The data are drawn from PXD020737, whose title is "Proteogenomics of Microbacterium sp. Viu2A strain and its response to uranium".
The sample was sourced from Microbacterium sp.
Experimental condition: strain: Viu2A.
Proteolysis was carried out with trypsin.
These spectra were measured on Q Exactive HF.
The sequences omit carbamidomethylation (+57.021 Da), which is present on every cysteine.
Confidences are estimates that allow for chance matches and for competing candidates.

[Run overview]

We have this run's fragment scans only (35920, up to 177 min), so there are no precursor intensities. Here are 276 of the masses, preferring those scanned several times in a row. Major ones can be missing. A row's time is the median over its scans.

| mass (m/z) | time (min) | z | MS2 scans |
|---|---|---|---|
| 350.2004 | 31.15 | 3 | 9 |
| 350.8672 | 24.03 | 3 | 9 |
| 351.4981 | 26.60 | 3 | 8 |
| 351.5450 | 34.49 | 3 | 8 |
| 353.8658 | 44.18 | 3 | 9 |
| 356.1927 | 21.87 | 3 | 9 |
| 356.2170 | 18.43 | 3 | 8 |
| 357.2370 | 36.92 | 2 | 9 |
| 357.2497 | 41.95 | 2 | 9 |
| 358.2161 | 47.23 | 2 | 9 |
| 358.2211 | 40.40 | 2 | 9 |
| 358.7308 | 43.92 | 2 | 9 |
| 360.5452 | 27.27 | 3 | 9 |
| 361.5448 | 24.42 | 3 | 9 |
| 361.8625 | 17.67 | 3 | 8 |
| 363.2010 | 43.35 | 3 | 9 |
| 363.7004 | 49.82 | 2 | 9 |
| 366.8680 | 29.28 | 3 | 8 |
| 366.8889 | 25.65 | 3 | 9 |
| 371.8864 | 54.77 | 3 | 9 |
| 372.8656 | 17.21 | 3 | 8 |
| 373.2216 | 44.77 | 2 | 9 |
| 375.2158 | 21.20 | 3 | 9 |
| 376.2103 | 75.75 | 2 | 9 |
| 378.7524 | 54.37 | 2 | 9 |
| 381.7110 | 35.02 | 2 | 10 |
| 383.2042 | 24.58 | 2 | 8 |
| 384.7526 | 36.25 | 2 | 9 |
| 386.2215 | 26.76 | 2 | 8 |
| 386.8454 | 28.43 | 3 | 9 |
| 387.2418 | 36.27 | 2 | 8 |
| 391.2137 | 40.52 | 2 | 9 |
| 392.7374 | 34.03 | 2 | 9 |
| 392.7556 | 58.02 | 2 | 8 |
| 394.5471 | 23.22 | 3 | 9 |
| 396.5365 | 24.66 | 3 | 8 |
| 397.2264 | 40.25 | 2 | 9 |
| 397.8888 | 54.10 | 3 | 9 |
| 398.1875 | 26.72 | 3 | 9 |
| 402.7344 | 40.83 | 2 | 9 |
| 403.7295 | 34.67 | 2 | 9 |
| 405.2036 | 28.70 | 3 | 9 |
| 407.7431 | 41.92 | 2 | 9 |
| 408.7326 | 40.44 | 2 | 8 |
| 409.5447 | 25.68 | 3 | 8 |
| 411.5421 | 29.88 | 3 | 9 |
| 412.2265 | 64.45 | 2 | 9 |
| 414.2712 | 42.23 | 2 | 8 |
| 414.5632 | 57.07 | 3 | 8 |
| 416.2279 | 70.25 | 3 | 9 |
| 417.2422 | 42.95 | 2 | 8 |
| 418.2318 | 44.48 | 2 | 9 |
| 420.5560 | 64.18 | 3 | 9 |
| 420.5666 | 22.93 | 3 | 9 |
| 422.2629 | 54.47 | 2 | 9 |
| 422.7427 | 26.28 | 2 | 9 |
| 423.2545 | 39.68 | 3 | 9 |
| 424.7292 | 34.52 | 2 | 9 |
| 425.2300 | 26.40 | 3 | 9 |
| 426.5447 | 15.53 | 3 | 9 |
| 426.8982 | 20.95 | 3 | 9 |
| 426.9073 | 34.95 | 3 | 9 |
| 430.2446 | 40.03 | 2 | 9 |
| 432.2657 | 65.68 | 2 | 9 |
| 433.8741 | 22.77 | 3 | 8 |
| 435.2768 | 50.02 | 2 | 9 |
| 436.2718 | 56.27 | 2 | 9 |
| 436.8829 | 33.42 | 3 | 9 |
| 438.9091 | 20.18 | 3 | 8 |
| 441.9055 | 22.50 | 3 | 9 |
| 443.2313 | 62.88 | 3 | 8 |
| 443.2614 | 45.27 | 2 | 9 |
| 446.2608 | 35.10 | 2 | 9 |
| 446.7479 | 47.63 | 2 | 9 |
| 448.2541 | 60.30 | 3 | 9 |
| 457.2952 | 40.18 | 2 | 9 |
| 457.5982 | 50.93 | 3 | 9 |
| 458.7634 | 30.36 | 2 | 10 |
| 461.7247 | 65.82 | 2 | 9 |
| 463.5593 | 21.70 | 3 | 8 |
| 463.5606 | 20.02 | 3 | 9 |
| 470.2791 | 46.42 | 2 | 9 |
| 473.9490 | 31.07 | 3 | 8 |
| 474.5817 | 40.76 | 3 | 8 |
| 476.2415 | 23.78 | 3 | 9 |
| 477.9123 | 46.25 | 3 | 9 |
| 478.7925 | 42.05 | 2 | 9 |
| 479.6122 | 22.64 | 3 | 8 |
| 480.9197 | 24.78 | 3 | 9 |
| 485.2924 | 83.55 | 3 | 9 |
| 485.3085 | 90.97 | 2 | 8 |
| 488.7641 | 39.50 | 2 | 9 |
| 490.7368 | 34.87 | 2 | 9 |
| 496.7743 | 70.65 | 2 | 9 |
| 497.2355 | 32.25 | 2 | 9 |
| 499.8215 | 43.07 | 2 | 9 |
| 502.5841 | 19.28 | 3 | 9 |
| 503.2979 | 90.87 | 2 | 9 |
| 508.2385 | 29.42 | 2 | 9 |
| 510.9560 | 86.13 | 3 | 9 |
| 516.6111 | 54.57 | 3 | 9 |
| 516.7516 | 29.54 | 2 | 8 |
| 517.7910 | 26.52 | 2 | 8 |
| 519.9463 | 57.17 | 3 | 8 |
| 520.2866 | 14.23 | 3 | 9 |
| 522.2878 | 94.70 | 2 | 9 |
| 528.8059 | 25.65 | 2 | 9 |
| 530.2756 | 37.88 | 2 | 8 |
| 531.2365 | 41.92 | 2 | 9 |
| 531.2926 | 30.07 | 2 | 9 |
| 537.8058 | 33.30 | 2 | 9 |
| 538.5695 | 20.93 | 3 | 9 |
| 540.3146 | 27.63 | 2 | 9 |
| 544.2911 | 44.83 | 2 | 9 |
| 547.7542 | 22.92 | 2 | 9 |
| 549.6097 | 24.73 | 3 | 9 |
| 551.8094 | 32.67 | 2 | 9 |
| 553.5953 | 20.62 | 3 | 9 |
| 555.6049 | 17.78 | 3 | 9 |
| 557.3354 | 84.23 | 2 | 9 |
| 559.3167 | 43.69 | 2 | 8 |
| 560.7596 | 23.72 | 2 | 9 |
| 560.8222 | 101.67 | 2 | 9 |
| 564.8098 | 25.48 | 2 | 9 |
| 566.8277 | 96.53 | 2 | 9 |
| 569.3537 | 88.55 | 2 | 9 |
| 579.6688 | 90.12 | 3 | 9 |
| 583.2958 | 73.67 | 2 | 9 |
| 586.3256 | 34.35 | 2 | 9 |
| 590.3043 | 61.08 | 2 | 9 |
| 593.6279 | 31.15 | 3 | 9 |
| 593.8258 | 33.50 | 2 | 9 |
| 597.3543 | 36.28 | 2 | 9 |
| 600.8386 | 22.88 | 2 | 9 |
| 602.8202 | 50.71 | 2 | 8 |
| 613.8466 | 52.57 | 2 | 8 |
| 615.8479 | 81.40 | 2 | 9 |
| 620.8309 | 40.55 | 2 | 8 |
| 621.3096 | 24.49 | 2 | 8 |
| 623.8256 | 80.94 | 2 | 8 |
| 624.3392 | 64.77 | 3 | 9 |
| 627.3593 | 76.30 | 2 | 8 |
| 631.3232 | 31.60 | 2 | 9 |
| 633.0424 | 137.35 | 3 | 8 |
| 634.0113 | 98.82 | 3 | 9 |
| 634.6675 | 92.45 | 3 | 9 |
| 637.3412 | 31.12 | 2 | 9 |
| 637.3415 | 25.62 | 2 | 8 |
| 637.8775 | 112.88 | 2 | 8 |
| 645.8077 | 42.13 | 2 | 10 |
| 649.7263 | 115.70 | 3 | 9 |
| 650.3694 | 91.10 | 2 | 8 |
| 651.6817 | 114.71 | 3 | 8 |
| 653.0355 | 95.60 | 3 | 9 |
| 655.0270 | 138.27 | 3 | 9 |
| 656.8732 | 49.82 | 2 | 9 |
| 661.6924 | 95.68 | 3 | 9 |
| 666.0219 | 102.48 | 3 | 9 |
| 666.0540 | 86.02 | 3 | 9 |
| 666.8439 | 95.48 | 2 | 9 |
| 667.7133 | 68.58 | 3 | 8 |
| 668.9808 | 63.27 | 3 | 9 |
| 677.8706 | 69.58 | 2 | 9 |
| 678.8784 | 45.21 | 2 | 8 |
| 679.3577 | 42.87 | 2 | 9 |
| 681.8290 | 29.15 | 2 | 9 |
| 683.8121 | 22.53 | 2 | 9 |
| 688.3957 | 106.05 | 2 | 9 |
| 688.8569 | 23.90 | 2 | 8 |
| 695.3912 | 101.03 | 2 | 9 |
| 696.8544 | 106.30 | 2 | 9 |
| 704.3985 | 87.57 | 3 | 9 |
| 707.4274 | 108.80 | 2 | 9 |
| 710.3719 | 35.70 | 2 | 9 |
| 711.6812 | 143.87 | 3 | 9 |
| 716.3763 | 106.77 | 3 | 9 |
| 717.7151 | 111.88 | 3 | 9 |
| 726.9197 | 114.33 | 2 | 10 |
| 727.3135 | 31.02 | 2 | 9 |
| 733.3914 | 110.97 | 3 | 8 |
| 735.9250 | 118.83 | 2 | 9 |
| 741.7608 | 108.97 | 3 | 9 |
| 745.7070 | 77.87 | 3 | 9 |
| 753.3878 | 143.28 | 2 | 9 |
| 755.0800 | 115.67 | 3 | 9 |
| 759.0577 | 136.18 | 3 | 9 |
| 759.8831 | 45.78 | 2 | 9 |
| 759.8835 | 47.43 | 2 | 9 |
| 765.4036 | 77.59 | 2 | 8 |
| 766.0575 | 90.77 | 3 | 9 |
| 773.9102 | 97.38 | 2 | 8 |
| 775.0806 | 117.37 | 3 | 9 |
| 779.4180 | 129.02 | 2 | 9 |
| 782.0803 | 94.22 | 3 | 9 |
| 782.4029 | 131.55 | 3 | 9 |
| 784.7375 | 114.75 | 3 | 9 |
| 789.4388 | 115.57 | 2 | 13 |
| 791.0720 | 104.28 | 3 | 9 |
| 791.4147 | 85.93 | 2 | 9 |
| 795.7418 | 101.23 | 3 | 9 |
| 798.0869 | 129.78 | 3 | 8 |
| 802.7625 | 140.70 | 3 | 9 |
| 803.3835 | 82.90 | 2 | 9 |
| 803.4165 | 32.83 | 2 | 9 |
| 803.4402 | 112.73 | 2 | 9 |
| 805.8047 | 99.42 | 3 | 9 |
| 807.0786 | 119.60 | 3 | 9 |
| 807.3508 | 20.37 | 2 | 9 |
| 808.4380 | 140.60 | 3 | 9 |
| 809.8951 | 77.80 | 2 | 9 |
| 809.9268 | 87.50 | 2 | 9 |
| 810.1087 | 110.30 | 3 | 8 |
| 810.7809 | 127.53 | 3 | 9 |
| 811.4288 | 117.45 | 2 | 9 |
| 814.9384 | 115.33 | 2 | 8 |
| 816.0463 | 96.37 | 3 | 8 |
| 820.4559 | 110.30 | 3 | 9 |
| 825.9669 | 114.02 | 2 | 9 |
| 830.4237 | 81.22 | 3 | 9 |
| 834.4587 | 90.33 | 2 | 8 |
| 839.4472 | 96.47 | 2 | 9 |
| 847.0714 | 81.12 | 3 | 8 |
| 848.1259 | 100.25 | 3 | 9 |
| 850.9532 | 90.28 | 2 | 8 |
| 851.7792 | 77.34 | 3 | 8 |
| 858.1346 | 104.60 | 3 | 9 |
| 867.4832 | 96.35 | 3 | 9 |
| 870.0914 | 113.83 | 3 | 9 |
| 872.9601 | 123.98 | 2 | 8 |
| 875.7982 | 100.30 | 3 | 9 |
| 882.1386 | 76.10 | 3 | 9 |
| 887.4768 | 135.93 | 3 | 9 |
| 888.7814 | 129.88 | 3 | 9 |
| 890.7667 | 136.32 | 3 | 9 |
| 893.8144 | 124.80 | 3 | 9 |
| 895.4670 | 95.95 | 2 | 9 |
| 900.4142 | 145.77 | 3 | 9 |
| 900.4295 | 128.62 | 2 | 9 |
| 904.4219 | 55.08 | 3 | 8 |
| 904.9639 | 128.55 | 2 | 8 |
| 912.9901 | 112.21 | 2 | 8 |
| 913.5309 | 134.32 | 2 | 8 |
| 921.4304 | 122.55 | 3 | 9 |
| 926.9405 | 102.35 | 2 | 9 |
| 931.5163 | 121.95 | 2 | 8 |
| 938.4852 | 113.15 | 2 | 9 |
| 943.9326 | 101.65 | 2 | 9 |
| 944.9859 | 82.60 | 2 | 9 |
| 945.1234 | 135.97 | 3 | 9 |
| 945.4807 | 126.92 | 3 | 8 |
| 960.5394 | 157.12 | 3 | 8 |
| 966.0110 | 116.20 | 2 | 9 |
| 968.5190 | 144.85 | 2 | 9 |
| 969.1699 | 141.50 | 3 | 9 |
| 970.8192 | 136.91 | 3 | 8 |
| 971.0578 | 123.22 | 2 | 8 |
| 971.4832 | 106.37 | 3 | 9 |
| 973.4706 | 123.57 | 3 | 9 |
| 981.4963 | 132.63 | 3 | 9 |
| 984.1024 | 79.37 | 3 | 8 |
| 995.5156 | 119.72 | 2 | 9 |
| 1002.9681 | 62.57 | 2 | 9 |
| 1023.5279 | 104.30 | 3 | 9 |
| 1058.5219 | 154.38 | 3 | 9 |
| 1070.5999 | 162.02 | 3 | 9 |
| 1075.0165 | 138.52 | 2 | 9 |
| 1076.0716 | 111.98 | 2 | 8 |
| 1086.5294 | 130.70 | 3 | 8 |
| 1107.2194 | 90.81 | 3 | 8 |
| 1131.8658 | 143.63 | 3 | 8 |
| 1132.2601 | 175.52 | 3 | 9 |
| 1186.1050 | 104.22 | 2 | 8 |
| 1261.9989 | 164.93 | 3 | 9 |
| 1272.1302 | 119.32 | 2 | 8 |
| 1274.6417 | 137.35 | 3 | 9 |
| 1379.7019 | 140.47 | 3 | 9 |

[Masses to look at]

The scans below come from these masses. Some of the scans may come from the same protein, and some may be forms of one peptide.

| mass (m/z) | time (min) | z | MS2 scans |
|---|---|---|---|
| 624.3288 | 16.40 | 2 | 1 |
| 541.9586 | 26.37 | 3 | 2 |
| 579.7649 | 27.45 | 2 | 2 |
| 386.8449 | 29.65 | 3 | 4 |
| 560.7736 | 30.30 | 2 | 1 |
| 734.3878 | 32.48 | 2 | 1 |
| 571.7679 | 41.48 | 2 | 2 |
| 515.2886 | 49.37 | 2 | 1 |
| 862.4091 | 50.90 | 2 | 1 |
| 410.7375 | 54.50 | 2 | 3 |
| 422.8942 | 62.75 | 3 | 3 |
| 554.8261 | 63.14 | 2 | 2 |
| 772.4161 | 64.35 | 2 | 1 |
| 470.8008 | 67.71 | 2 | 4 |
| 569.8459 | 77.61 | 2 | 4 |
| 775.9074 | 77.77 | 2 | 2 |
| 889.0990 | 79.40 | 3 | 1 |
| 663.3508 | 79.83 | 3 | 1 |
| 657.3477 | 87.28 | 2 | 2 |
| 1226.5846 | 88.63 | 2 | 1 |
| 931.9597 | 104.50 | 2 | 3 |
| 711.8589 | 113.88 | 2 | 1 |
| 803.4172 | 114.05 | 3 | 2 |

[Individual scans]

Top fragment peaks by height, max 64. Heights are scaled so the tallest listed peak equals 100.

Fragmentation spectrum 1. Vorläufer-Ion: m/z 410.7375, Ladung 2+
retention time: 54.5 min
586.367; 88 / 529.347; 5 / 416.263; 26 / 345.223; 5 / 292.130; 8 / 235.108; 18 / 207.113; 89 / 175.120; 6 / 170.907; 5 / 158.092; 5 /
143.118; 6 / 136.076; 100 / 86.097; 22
Peptide: AYGLAGLR
ID confidence: 99%
Peak identities: y1 (175.120) | y3 (345.223) | y4 (416.263) | y5 (529.347) | y6 (586.367) | b2 (235.108) | b3 (292.130) | y1-NH3 (158.092) | a2 (207.113) | imm(L/I) (86.097) | imm(Y) (136.076)

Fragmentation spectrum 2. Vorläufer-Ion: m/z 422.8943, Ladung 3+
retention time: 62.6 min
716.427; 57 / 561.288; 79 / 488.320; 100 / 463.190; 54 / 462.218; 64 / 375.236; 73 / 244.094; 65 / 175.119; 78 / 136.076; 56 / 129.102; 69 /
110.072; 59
Peptide: (-17.03)-QAAPEADILSIR
ID confidence: 90%
Peak identities: y1 (175.119) | y3 (375.236) | y4 (488.320) | y6 (716.427) | b5-NH3 (463.190)

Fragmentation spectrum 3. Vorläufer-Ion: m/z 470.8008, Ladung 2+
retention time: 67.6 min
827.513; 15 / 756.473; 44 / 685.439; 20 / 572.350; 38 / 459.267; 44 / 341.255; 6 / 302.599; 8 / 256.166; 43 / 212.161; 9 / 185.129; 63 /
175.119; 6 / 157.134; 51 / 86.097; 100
Peptide: IAALIGNLR
ID confidence: 99%
Peak identities: y1 (175.119) | y4 (459.267) | y5 (572.350) | y6 (685.439) | y7 (756.473) | y8 (827.513) | b2 (185.129) | b3 (256.166) | a2 (157.134) | imm(L/I) (86.097)

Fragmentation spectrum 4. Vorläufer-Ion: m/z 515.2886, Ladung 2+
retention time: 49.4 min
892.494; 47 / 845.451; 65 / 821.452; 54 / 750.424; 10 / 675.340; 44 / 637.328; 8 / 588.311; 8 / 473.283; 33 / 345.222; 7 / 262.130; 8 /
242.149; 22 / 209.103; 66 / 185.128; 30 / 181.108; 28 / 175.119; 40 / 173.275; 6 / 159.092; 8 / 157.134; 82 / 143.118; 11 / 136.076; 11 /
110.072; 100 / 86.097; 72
Peptide: ALGLSDAVQR
ID confidence: 99%
Peak identities: y1 (175.119) | y4 (473.283) | y5 (588.311) | y6 (675.340) | y8 (845.451) | b2 (185.128) | b3 (242.149) | a2 (157.134) | imm(L/I) (86.097)

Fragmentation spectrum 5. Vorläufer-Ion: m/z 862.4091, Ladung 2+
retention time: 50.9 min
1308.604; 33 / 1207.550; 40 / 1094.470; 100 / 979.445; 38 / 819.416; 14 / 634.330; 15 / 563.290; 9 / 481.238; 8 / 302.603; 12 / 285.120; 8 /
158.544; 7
Peptide: LSGGTTIDCGQAGTVMR
ID confidence: 90%
Peak identities: y5 (563.290) | y6 (634.330) | y8 (819.416) | y9 (979.445) | y10 (1094.470) | y11 (1207.550) | y12 (1308.604)

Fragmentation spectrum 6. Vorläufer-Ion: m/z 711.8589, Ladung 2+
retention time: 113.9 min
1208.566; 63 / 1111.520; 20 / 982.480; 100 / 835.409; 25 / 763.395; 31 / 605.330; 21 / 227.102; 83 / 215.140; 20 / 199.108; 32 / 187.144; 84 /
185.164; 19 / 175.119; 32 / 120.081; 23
Peptide: TLPEFTMLWER
ID confidence: 99%
Peak identities: y1 (175.119) | y6 (835.409) | y7 (982.480) | y8 (1111.520) | y9 (1208.566) | b2 (215.140) | a2 (187.144) | int(PE-CO) (199.108) | int(PE) (227.102) | imm(F) (120.081)

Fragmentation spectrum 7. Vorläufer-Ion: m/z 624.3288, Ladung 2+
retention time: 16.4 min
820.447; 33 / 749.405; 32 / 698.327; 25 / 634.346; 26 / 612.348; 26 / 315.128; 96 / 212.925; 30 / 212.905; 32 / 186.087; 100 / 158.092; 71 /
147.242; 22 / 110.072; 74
Peptide: NAELAHTLNHK
ID confidence: 99%
Peak identities: y5 (612.348) | y6 (749.405) | y7 (820.447) | b2 (186.087) | b3 (315.128) | a2 (158.092) | imm(H) (110.072)

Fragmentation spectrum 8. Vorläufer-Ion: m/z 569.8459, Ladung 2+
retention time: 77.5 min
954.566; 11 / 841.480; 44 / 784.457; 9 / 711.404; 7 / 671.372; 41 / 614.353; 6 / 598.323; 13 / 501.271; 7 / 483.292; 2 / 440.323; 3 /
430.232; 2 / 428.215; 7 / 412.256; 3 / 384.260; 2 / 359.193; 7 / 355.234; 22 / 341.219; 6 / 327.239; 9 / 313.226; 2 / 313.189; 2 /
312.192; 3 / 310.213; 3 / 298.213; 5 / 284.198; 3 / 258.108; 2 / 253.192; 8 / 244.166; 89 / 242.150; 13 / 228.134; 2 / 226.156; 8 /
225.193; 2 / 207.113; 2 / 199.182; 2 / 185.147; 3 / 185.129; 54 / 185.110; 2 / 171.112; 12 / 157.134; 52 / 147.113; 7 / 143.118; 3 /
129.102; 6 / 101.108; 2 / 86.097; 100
Peptide: ALIGIGLAADPK
ID confidence: 99%
Peak identities: y1 (147.113) | y2 (244.166) | y3 (359.193) | y4 (430.232) | y5 (501.271) | y6 (614.353) | y7 (671.372) | y8 (784.457) | y9 (841.480) | y10 (954.566) | b2 (185.129) | b3 (298.213) | b4 (355.234) | y1-H2O (129.102) | y2-H2O (226.156) | a2 (157.134) | a4 (327.239) | int(IG-CO) (143.118) | int(IG) (171.112) | int(GIG) (228.134) | int(GLA) (242.150) | int(AAD) (258.108) | int(LIG) (284.198) | int(GLAA) (313.189) | int(IGIG) (341.219) | imm(L/I) (86.097) | imm(K) (101.108)

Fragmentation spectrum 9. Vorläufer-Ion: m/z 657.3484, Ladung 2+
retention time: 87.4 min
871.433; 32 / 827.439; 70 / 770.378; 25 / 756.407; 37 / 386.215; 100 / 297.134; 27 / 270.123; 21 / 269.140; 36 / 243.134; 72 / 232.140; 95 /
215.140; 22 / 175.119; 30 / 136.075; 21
Peptide: ELMIAAIADGPGR
ID confidence: 99%
Peak identities: y1 (175.119) | y2 (232.140) | y4 (386.215) | y8 (756.407) | y9 (827.439) | b2 (243.134) | a2 (215.140)

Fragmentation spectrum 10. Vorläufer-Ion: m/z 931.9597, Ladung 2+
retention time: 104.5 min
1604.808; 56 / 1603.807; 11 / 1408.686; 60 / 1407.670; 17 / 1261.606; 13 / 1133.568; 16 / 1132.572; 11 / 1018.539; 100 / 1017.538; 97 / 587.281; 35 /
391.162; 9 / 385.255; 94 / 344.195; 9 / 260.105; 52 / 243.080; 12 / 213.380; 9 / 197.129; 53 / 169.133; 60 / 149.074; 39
Peptide: MQPVFQDPYGSLDPLR
ID confidence: 90%
Peak identities: y3 (385.255) | y9 (1017.538) | y10 (1132.572) | y12 (1407.670) | y14 (1603.807) | b2 (260.105) | b2-NH3 (243.080) | int(PVF) (344.195) | int(FQD) (391.162) | int(PVFQD) (587.281) | y9 M+1 (1018.539) | y10 M+1 (1133.568)

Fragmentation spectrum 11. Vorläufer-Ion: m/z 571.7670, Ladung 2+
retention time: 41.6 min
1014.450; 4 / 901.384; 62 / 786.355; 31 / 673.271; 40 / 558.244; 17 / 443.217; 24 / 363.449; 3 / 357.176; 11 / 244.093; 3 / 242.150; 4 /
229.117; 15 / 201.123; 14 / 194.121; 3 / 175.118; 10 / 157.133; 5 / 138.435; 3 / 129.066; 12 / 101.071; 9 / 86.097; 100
Peptide: GAIDIDDHMR
ID confidence: 99%
Peak identities: y1 (175.118) | y3 (443.217) | y4 (558.244) | y5 (673.271) | y6 (786.355) | y7 (901.384) | b2 (129.066) | b3 (242.150) | b4 (357.176) | a2 (101.071) | int(ID-CO) (201.123) | int(ID) (229.117) | imm(L/I) (86.097)

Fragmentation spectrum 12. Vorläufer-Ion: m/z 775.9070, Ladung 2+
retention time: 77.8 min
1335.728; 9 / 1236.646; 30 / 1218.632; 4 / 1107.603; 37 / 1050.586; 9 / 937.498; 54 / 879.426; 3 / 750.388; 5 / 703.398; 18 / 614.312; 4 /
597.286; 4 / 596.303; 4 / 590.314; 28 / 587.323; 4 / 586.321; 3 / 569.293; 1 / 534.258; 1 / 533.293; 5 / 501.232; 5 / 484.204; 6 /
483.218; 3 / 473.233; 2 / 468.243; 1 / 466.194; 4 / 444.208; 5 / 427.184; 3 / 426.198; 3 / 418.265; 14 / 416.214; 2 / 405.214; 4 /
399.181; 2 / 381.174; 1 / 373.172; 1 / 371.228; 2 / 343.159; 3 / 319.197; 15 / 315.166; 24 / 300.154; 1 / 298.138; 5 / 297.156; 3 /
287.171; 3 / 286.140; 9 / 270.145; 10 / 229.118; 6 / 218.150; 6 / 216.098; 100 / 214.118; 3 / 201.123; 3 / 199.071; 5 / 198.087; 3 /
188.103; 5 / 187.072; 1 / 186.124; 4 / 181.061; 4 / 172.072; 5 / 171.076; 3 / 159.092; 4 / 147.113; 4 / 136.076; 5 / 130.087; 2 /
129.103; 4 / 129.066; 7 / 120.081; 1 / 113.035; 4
Peptide: TNVEGIYAIGDVTAK
ID confidence: 99%
Peak identities: y1 (147.113) | y2 (218.150) | y3 (319.197) | y4 (418.265) | y5 (533.293) | y6 (590.314) | y7 (703.398) | y9 (937.498) | y10 (1050.586) | y11 (1107.603) | y12 (1236.646) | b2 (216.098) | b3 (315.166) | b4 (444.208) | b5 (501.232) | b6 (614.312) | y1-H2O (129.103) | y1-NH3 (130.087) | y2-NH3 (201.123) | y12-H2O (1218.632) | b2-H2O (198.087) | b2-NH3 (199.071) | b3-H2O (297.156) | b3-NH3 (298.138) | b4-H2O (426.198) | b4-NH3 (427.184) | b5-H2O (483.218) | b5-NH3 (484.204) | b6-H2O (596.303) | b6-NH3 (597.286) | a2 (188.103) | a3 (287.171) | a4 (416.214) | a5 (473.233) | a6 (586.321) | int(NV-CO) (186.124) | int(EG) (187.072) | int(NV) (214.118) | int(VE) (229.118) | int(VEG) (286.140) | int(EGI) (300.154) | int(NVE) (343.159) | int(GDVT) (373.172) | int(GIYA) (405.214) | imm(Y) (136.076)

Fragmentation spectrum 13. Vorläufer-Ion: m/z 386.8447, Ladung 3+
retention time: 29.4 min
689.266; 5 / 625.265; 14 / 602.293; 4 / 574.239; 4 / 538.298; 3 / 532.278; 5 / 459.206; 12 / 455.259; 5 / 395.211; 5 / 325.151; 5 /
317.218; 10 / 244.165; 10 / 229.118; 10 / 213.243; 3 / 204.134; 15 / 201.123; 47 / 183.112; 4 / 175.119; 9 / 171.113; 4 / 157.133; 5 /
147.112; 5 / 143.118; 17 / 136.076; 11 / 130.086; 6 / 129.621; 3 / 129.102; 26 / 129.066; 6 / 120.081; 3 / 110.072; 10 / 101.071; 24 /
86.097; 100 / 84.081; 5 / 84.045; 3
Against scan 11, this peptide measures about 15.99 Da heavier. Shared peaks include scan 11's b2 and y1. Shifted by that mass: that scan's y4 to 574.239, y5 to 689.266.
Peptide: GAIDIDDHM(+15.99)R
ID confidence: 99%
Peak identities: y1 (175.119) | y4 (574.239) | y5 (689.266) | b2 (129.066) | y3-CH4SO (395.211) | y5-CH4SO (625.265) | a2 (101.071) | int(ID-CO) (201.123) | int(ID) (229.118) | imm(L/I) (86.097) | imm(H) (110.072)

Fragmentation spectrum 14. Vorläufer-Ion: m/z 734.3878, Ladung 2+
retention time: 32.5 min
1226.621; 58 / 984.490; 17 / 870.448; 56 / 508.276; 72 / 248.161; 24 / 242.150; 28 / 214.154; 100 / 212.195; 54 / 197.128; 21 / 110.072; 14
Peptide: QILENPQHPYTK
ID confidence: 90%
Peak identities: y2 (248.161) | y4 (508.276) | y7 (870.448) | y8 (984.490) | y10 (1226.621) | b2 (242.150) | a2 (214.154) | imm(H) (110.072)

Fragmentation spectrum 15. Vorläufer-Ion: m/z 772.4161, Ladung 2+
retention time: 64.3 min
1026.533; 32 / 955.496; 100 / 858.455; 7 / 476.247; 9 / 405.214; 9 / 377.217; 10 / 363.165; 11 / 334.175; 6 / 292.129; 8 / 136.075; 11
Peptide: IGYAIAPAAVAENQR
ID confidence: 90%
Peak identities: y9 (955.496) | y10 (1026.533) | b3 (334.175) | b4 (405.214) | a4 (377.217) | int(GYA) (292.129) | imm(Y) (136.075)

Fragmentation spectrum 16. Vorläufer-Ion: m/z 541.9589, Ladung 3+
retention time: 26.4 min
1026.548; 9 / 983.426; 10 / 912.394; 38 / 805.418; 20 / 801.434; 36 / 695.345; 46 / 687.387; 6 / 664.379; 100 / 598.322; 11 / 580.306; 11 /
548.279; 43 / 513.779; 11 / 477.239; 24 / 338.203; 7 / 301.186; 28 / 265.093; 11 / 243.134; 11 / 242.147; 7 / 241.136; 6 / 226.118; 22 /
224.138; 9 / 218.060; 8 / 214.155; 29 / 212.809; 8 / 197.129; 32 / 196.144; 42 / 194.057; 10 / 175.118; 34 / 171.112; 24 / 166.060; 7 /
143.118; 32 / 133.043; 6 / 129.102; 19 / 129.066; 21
Relative to scan 14, this peptide measures about 156.09 Da heavier. Shared peaks include scan 14's b2. Shifted by that mass: that scan's y4 to 664.379 (y5 here), y7 to 1026.548 (y8 here).
Peptide: QILENPQHPYTKR
ID confidence: 85%
Other contenders: EILQNPQHPYTKR (confidence 5%)
The evidence is split between these peptides.
Peak identities, assuming the first: y1 (175.118) | y5 (664.379) | y6 (801.434) | y8 (1026.548) | y8^2 (513.779) | b2 (242.147) | b5 (598.322) | b2-H2O (224.138) | b3-NH3 (338.203) | b5-H2O (580.306) | b7-H2O (805.418) | a2 (214.155)
Likely interfering peptide: VAGCFASGTGR/2 at m/z 541.76, with b2 (171.112) | y5 (477.239) | y6 (548.279) | y7 (695.345) | y9 (912.394)

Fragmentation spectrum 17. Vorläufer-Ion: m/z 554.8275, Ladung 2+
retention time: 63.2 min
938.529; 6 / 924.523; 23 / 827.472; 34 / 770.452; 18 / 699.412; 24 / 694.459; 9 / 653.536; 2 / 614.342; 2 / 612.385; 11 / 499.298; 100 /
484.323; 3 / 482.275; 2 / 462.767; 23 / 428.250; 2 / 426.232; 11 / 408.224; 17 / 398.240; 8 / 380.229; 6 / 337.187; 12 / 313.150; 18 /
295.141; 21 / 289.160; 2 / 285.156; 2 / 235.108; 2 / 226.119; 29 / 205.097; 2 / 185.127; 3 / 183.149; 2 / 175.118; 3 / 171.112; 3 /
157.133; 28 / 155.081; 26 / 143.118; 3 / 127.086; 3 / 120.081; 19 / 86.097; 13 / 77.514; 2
Peptide: AIPGASIPLGGR
ID confidence: 99%
Peak identities: y1 (175.118) | y3 (289.160) | y5 (499.298) | y6 (612.385) | y7 (699.412) | y8 (770.452) | y9 (827.472) | y10 (924.523) | y10^2 (462.767) | b2 (185.127) | y5-NH3 (482.275) | a2 (157.133) | int(PG-CO) (127.086) | int(LG-CO) (143.118) | int(PG) (155.081) | int(LG) (171.112) | int(PGA) (226.119) | int(PGAS) (313.150) | int(PGASI) (426.232) | imm(L/I) (86.097)

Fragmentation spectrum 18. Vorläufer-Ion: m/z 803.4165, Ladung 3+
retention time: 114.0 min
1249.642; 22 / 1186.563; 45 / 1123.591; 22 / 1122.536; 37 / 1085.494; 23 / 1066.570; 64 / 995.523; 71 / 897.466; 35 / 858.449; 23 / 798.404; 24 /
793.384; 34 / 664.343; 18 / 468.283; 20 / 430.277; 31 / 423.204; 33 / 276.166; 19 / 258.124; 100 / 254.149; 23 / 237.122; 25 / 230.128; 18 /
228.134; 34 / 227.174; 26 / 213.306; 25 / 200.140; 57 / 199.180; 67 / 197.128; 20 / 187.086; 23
Peptide: LLPGVTLSENVVTYEEQIM(+15.99)TR
ID confidence: 90%
Peak identities: y2 (276.166) | y3 (423.204) | y5 (664.343) | y6 (793.384) | y8 (1085.494) | b2 (227.174) | y9-CH4SO (1122.536) | a2 (199.180) | int(PGV) (254.149) | int(PGVTL) (468.283)

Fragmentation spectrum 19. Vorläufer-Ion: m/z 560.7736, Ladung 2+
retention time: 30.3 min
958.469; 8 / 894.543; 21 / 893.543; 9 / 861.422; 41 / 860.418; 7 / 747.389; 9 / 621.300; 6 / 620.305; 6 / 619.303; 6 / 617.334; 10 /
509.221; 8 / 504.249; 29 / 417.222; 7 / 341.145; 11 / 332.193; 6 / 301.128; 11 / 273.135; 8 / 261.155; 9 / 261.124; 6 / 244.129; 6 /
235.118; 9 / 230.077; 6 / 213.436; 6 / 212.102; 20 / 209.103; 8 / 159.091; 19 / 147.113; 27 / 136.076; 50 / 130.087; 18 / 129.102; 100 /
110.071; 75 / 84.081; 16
Peptide: YPNELSGGQR
ID confidence: 90%
Peak identities: y4 (417.222) | y5 (504.249) | y6 (617.334) | y8 (860.418) | b2 (261.124) | imm(Y) (136.076)

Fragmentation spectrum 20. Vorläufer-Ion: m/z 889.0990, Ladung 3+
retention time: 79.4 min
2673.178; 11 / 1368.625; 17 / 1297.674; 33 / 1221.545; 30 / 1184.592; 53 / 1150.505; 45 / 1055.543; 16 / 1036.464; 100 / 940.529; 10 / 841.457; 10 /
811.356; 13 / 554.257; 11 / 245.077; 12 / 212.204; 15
Peptide: GRIVEQGTVDEIFANPQQEYTDR
ID confidence: 90%
Peak identities: y4 (554.257) | y6 (811.356) | y8 (1036.464) | y9 (1150.505) | y10 (1221.545) | y11 (1368.625) | b8 (841.457) | b9 (940.529) | b10 (1055.543) | b11 (1184.592) | b12 (1297.674) | int(DE) (245.077)

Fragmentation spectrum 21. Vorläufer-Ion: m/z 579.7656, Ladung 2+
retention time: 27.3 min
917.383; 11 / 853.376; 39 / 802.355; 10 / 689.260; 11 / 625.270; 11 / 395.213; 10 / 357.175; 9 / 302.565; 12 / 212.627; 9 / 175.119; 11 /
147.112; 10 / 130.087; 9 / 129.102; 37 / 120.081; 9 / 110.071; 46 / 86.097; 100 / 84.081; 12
Compared with scan 11, the neutral mass is about 16.00 Da heavier. Recurring here: scan 11's b4 and y1. Moved by the same mass: that scan's y5 to 689.260, y6 to 802.355, y7 to 917.383.
Peptide: GAIDIDDHM(+15.99)R
ID confidence: 90%
Peak identities: y1 (175.119) | y5 (689.260) | y6 (802.355) | y7 (917.383) | b4 (357.175) | y3-CH4SO (395.213) | y5-CH4SO (625.270) | y7-CH4SO (853.376) | imm(L/I) (86.097) | imm(H) (110.071)

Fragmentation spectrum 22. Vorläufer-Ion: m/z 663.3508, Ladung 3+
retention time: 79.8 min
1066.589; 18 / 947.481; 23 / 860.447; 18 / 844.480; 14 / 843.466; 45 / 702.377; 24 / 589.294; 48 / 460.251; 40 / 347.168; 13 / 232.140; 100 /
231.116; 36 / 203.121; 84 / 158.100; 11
Peptide: MVLKLEEPTSGTIEIDGR
ID confidence: 99%
Peak identities: y2 (232.140) | y3 (347.168) | y4 (460.251) | y5 (589.294) | y6 (702.377) | y8 (860.447) | y9 (947.481) | b2 (231.116) | b7 (843.466) | a2 (203.121)

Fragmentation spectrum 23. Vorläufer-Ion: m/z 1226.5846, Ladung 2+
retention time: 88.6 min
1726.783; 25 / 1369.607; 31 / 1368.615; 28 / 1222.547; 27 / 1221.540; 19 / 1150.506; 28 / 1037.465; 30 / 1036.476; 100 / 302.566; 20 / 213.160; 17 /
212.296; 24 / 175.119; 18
Against scan 20, this peptide measures about 213.12 Da lighter. Recurring here: scan 20's y8, y9, y10 and y11.
Peptide: IVEQGTVDEIFANPQQEYTDR
ID confidence: 90%
Peak identities: y1 (175.119) | y8 (1036.476) | y9 (1150.506) | y10 (1221.540) | y11 (1368.615) | b2 (213.160) | y10 M+1 (1222.547)

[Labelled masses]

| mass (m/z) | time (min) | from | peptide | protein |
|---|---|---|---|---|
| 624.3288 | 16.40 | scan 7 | NAELAHTLNHK | lpdA |
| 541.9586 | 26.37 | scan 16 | QILENPQHPYTKR | ABC transporter ATP-binding protein (A0ACD4B2I8) |
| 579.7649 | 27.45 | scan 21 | GAIDIDDHM(+15.99)R | lpdA |
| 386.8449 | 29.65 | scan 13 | GAIDIDDHM(+15.99)R | lpdA |
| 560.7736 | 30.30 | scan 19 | YPNELSGGQR | ABC transporter ATP-binding protein (A0ACD4B2I8) |
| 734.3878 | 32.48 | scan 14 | QILENPQHPYTK | ABC transporter ATP-binding protein (A0ACD4B2I8) |
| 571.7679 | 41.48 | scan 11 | GAIDIDDHMR | lpdA |
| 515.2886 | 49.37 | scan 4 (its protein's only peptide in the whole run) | ALGLSDAVQR | Type III polyketide synthase (A0AAD3X665) (rests on one peptide) |
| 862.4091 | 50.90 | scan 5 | LSGGTTIDCGQAGTVMR | aroA |
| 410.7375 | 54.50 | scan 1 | AYGLAGLR | hisC |
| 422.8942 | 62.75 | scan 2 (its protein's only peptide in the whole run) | (-17.03)-QAAPEADILSIR | S8/S53 family peptidase (A0AAJ6ANI8) (rests on one peptide) |
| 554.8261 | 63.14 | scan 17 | AIPGASIPLGGR | ABC transporter ATP-binding protein (A0ACD4B2I8) |
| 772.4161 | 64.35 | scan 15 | IGYAIAPAAVAENQR | hisC |
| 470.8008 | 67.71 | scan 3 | IAALIGNLR | aroA |
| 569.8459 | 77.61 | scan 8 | ALIGIGLAADPK | ABC transporter ATP-binding protein (A0ACD4B2I8) |
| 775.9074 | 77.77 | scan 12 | TNVEGIYAIGDVTAK | lpdA |
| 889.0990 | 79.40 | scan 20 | GRIVEQGTVDEIFANPQQEYTDR | ABC transporter ATP-binding protein (A0ACD4B2I8) |
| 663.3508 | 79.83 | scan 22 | MVLKLEEPTSGTIEIDGR | ABC transporter ATP-binding protein (A0ACD4B2I8) |
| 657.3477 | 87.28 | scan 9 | ELMIAAIADGPGR | aroA |
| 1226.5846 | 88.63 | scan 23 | IVEQGTVDEIFANPQQEYTDR | ABC transporter ATP-binding protein (A0ACD4B2I8) |
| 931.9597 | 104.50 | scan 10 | MQPVFQDPYGSLDPLR | ABC transporter ATP-binding protein (A0ACD4B2I8) |
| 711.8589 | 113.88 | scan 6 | TLPEFTMLWER | aroA |
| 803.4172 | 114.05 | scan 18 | LLPGVTLSENVVTYEEQIM(+15.99)TR | lpdA |

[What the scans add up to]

- Scans 1 and 15: 2 peptides of Aromatic amino acid aminotransferase (hisC, A0AAD3X3M8, Microbacterium maritypicum). These scans cover residues 227-249 of its 372 residues.
- Scans 3, 5, 6 and 9: 4 peptides of 3-phosphoshikimate 1-carboxyvinyltransferase (aroA, A0AAD3X473, Microbacterium maritypicum). These scans cover residues 40-52, 96-112, 358-366 and 424-434 of its 438 residues.
- Scans 7, 11, 12, 13, 18 and 21: 4 peptides of Dihydrolipoyl dehydrogenase (lpdA, A0ACD4B9U1, Microbacterium maritypicum). These scans cover residues 55-65, 148-168 and 290-314 of its 465 residues.
- Scans 8, 10, 14, 16, 17, 19, 20, 22 and 23: 9 peptides of ABC transporter ATP-binding protein (NMQ05_11845, A0ACD4B2I8, Microbacterium maritypicum). These scans cover residues 171-182, 249-261, 349-366, 383-398, 440-449, 520-542 and 546-557 of its 557 residues.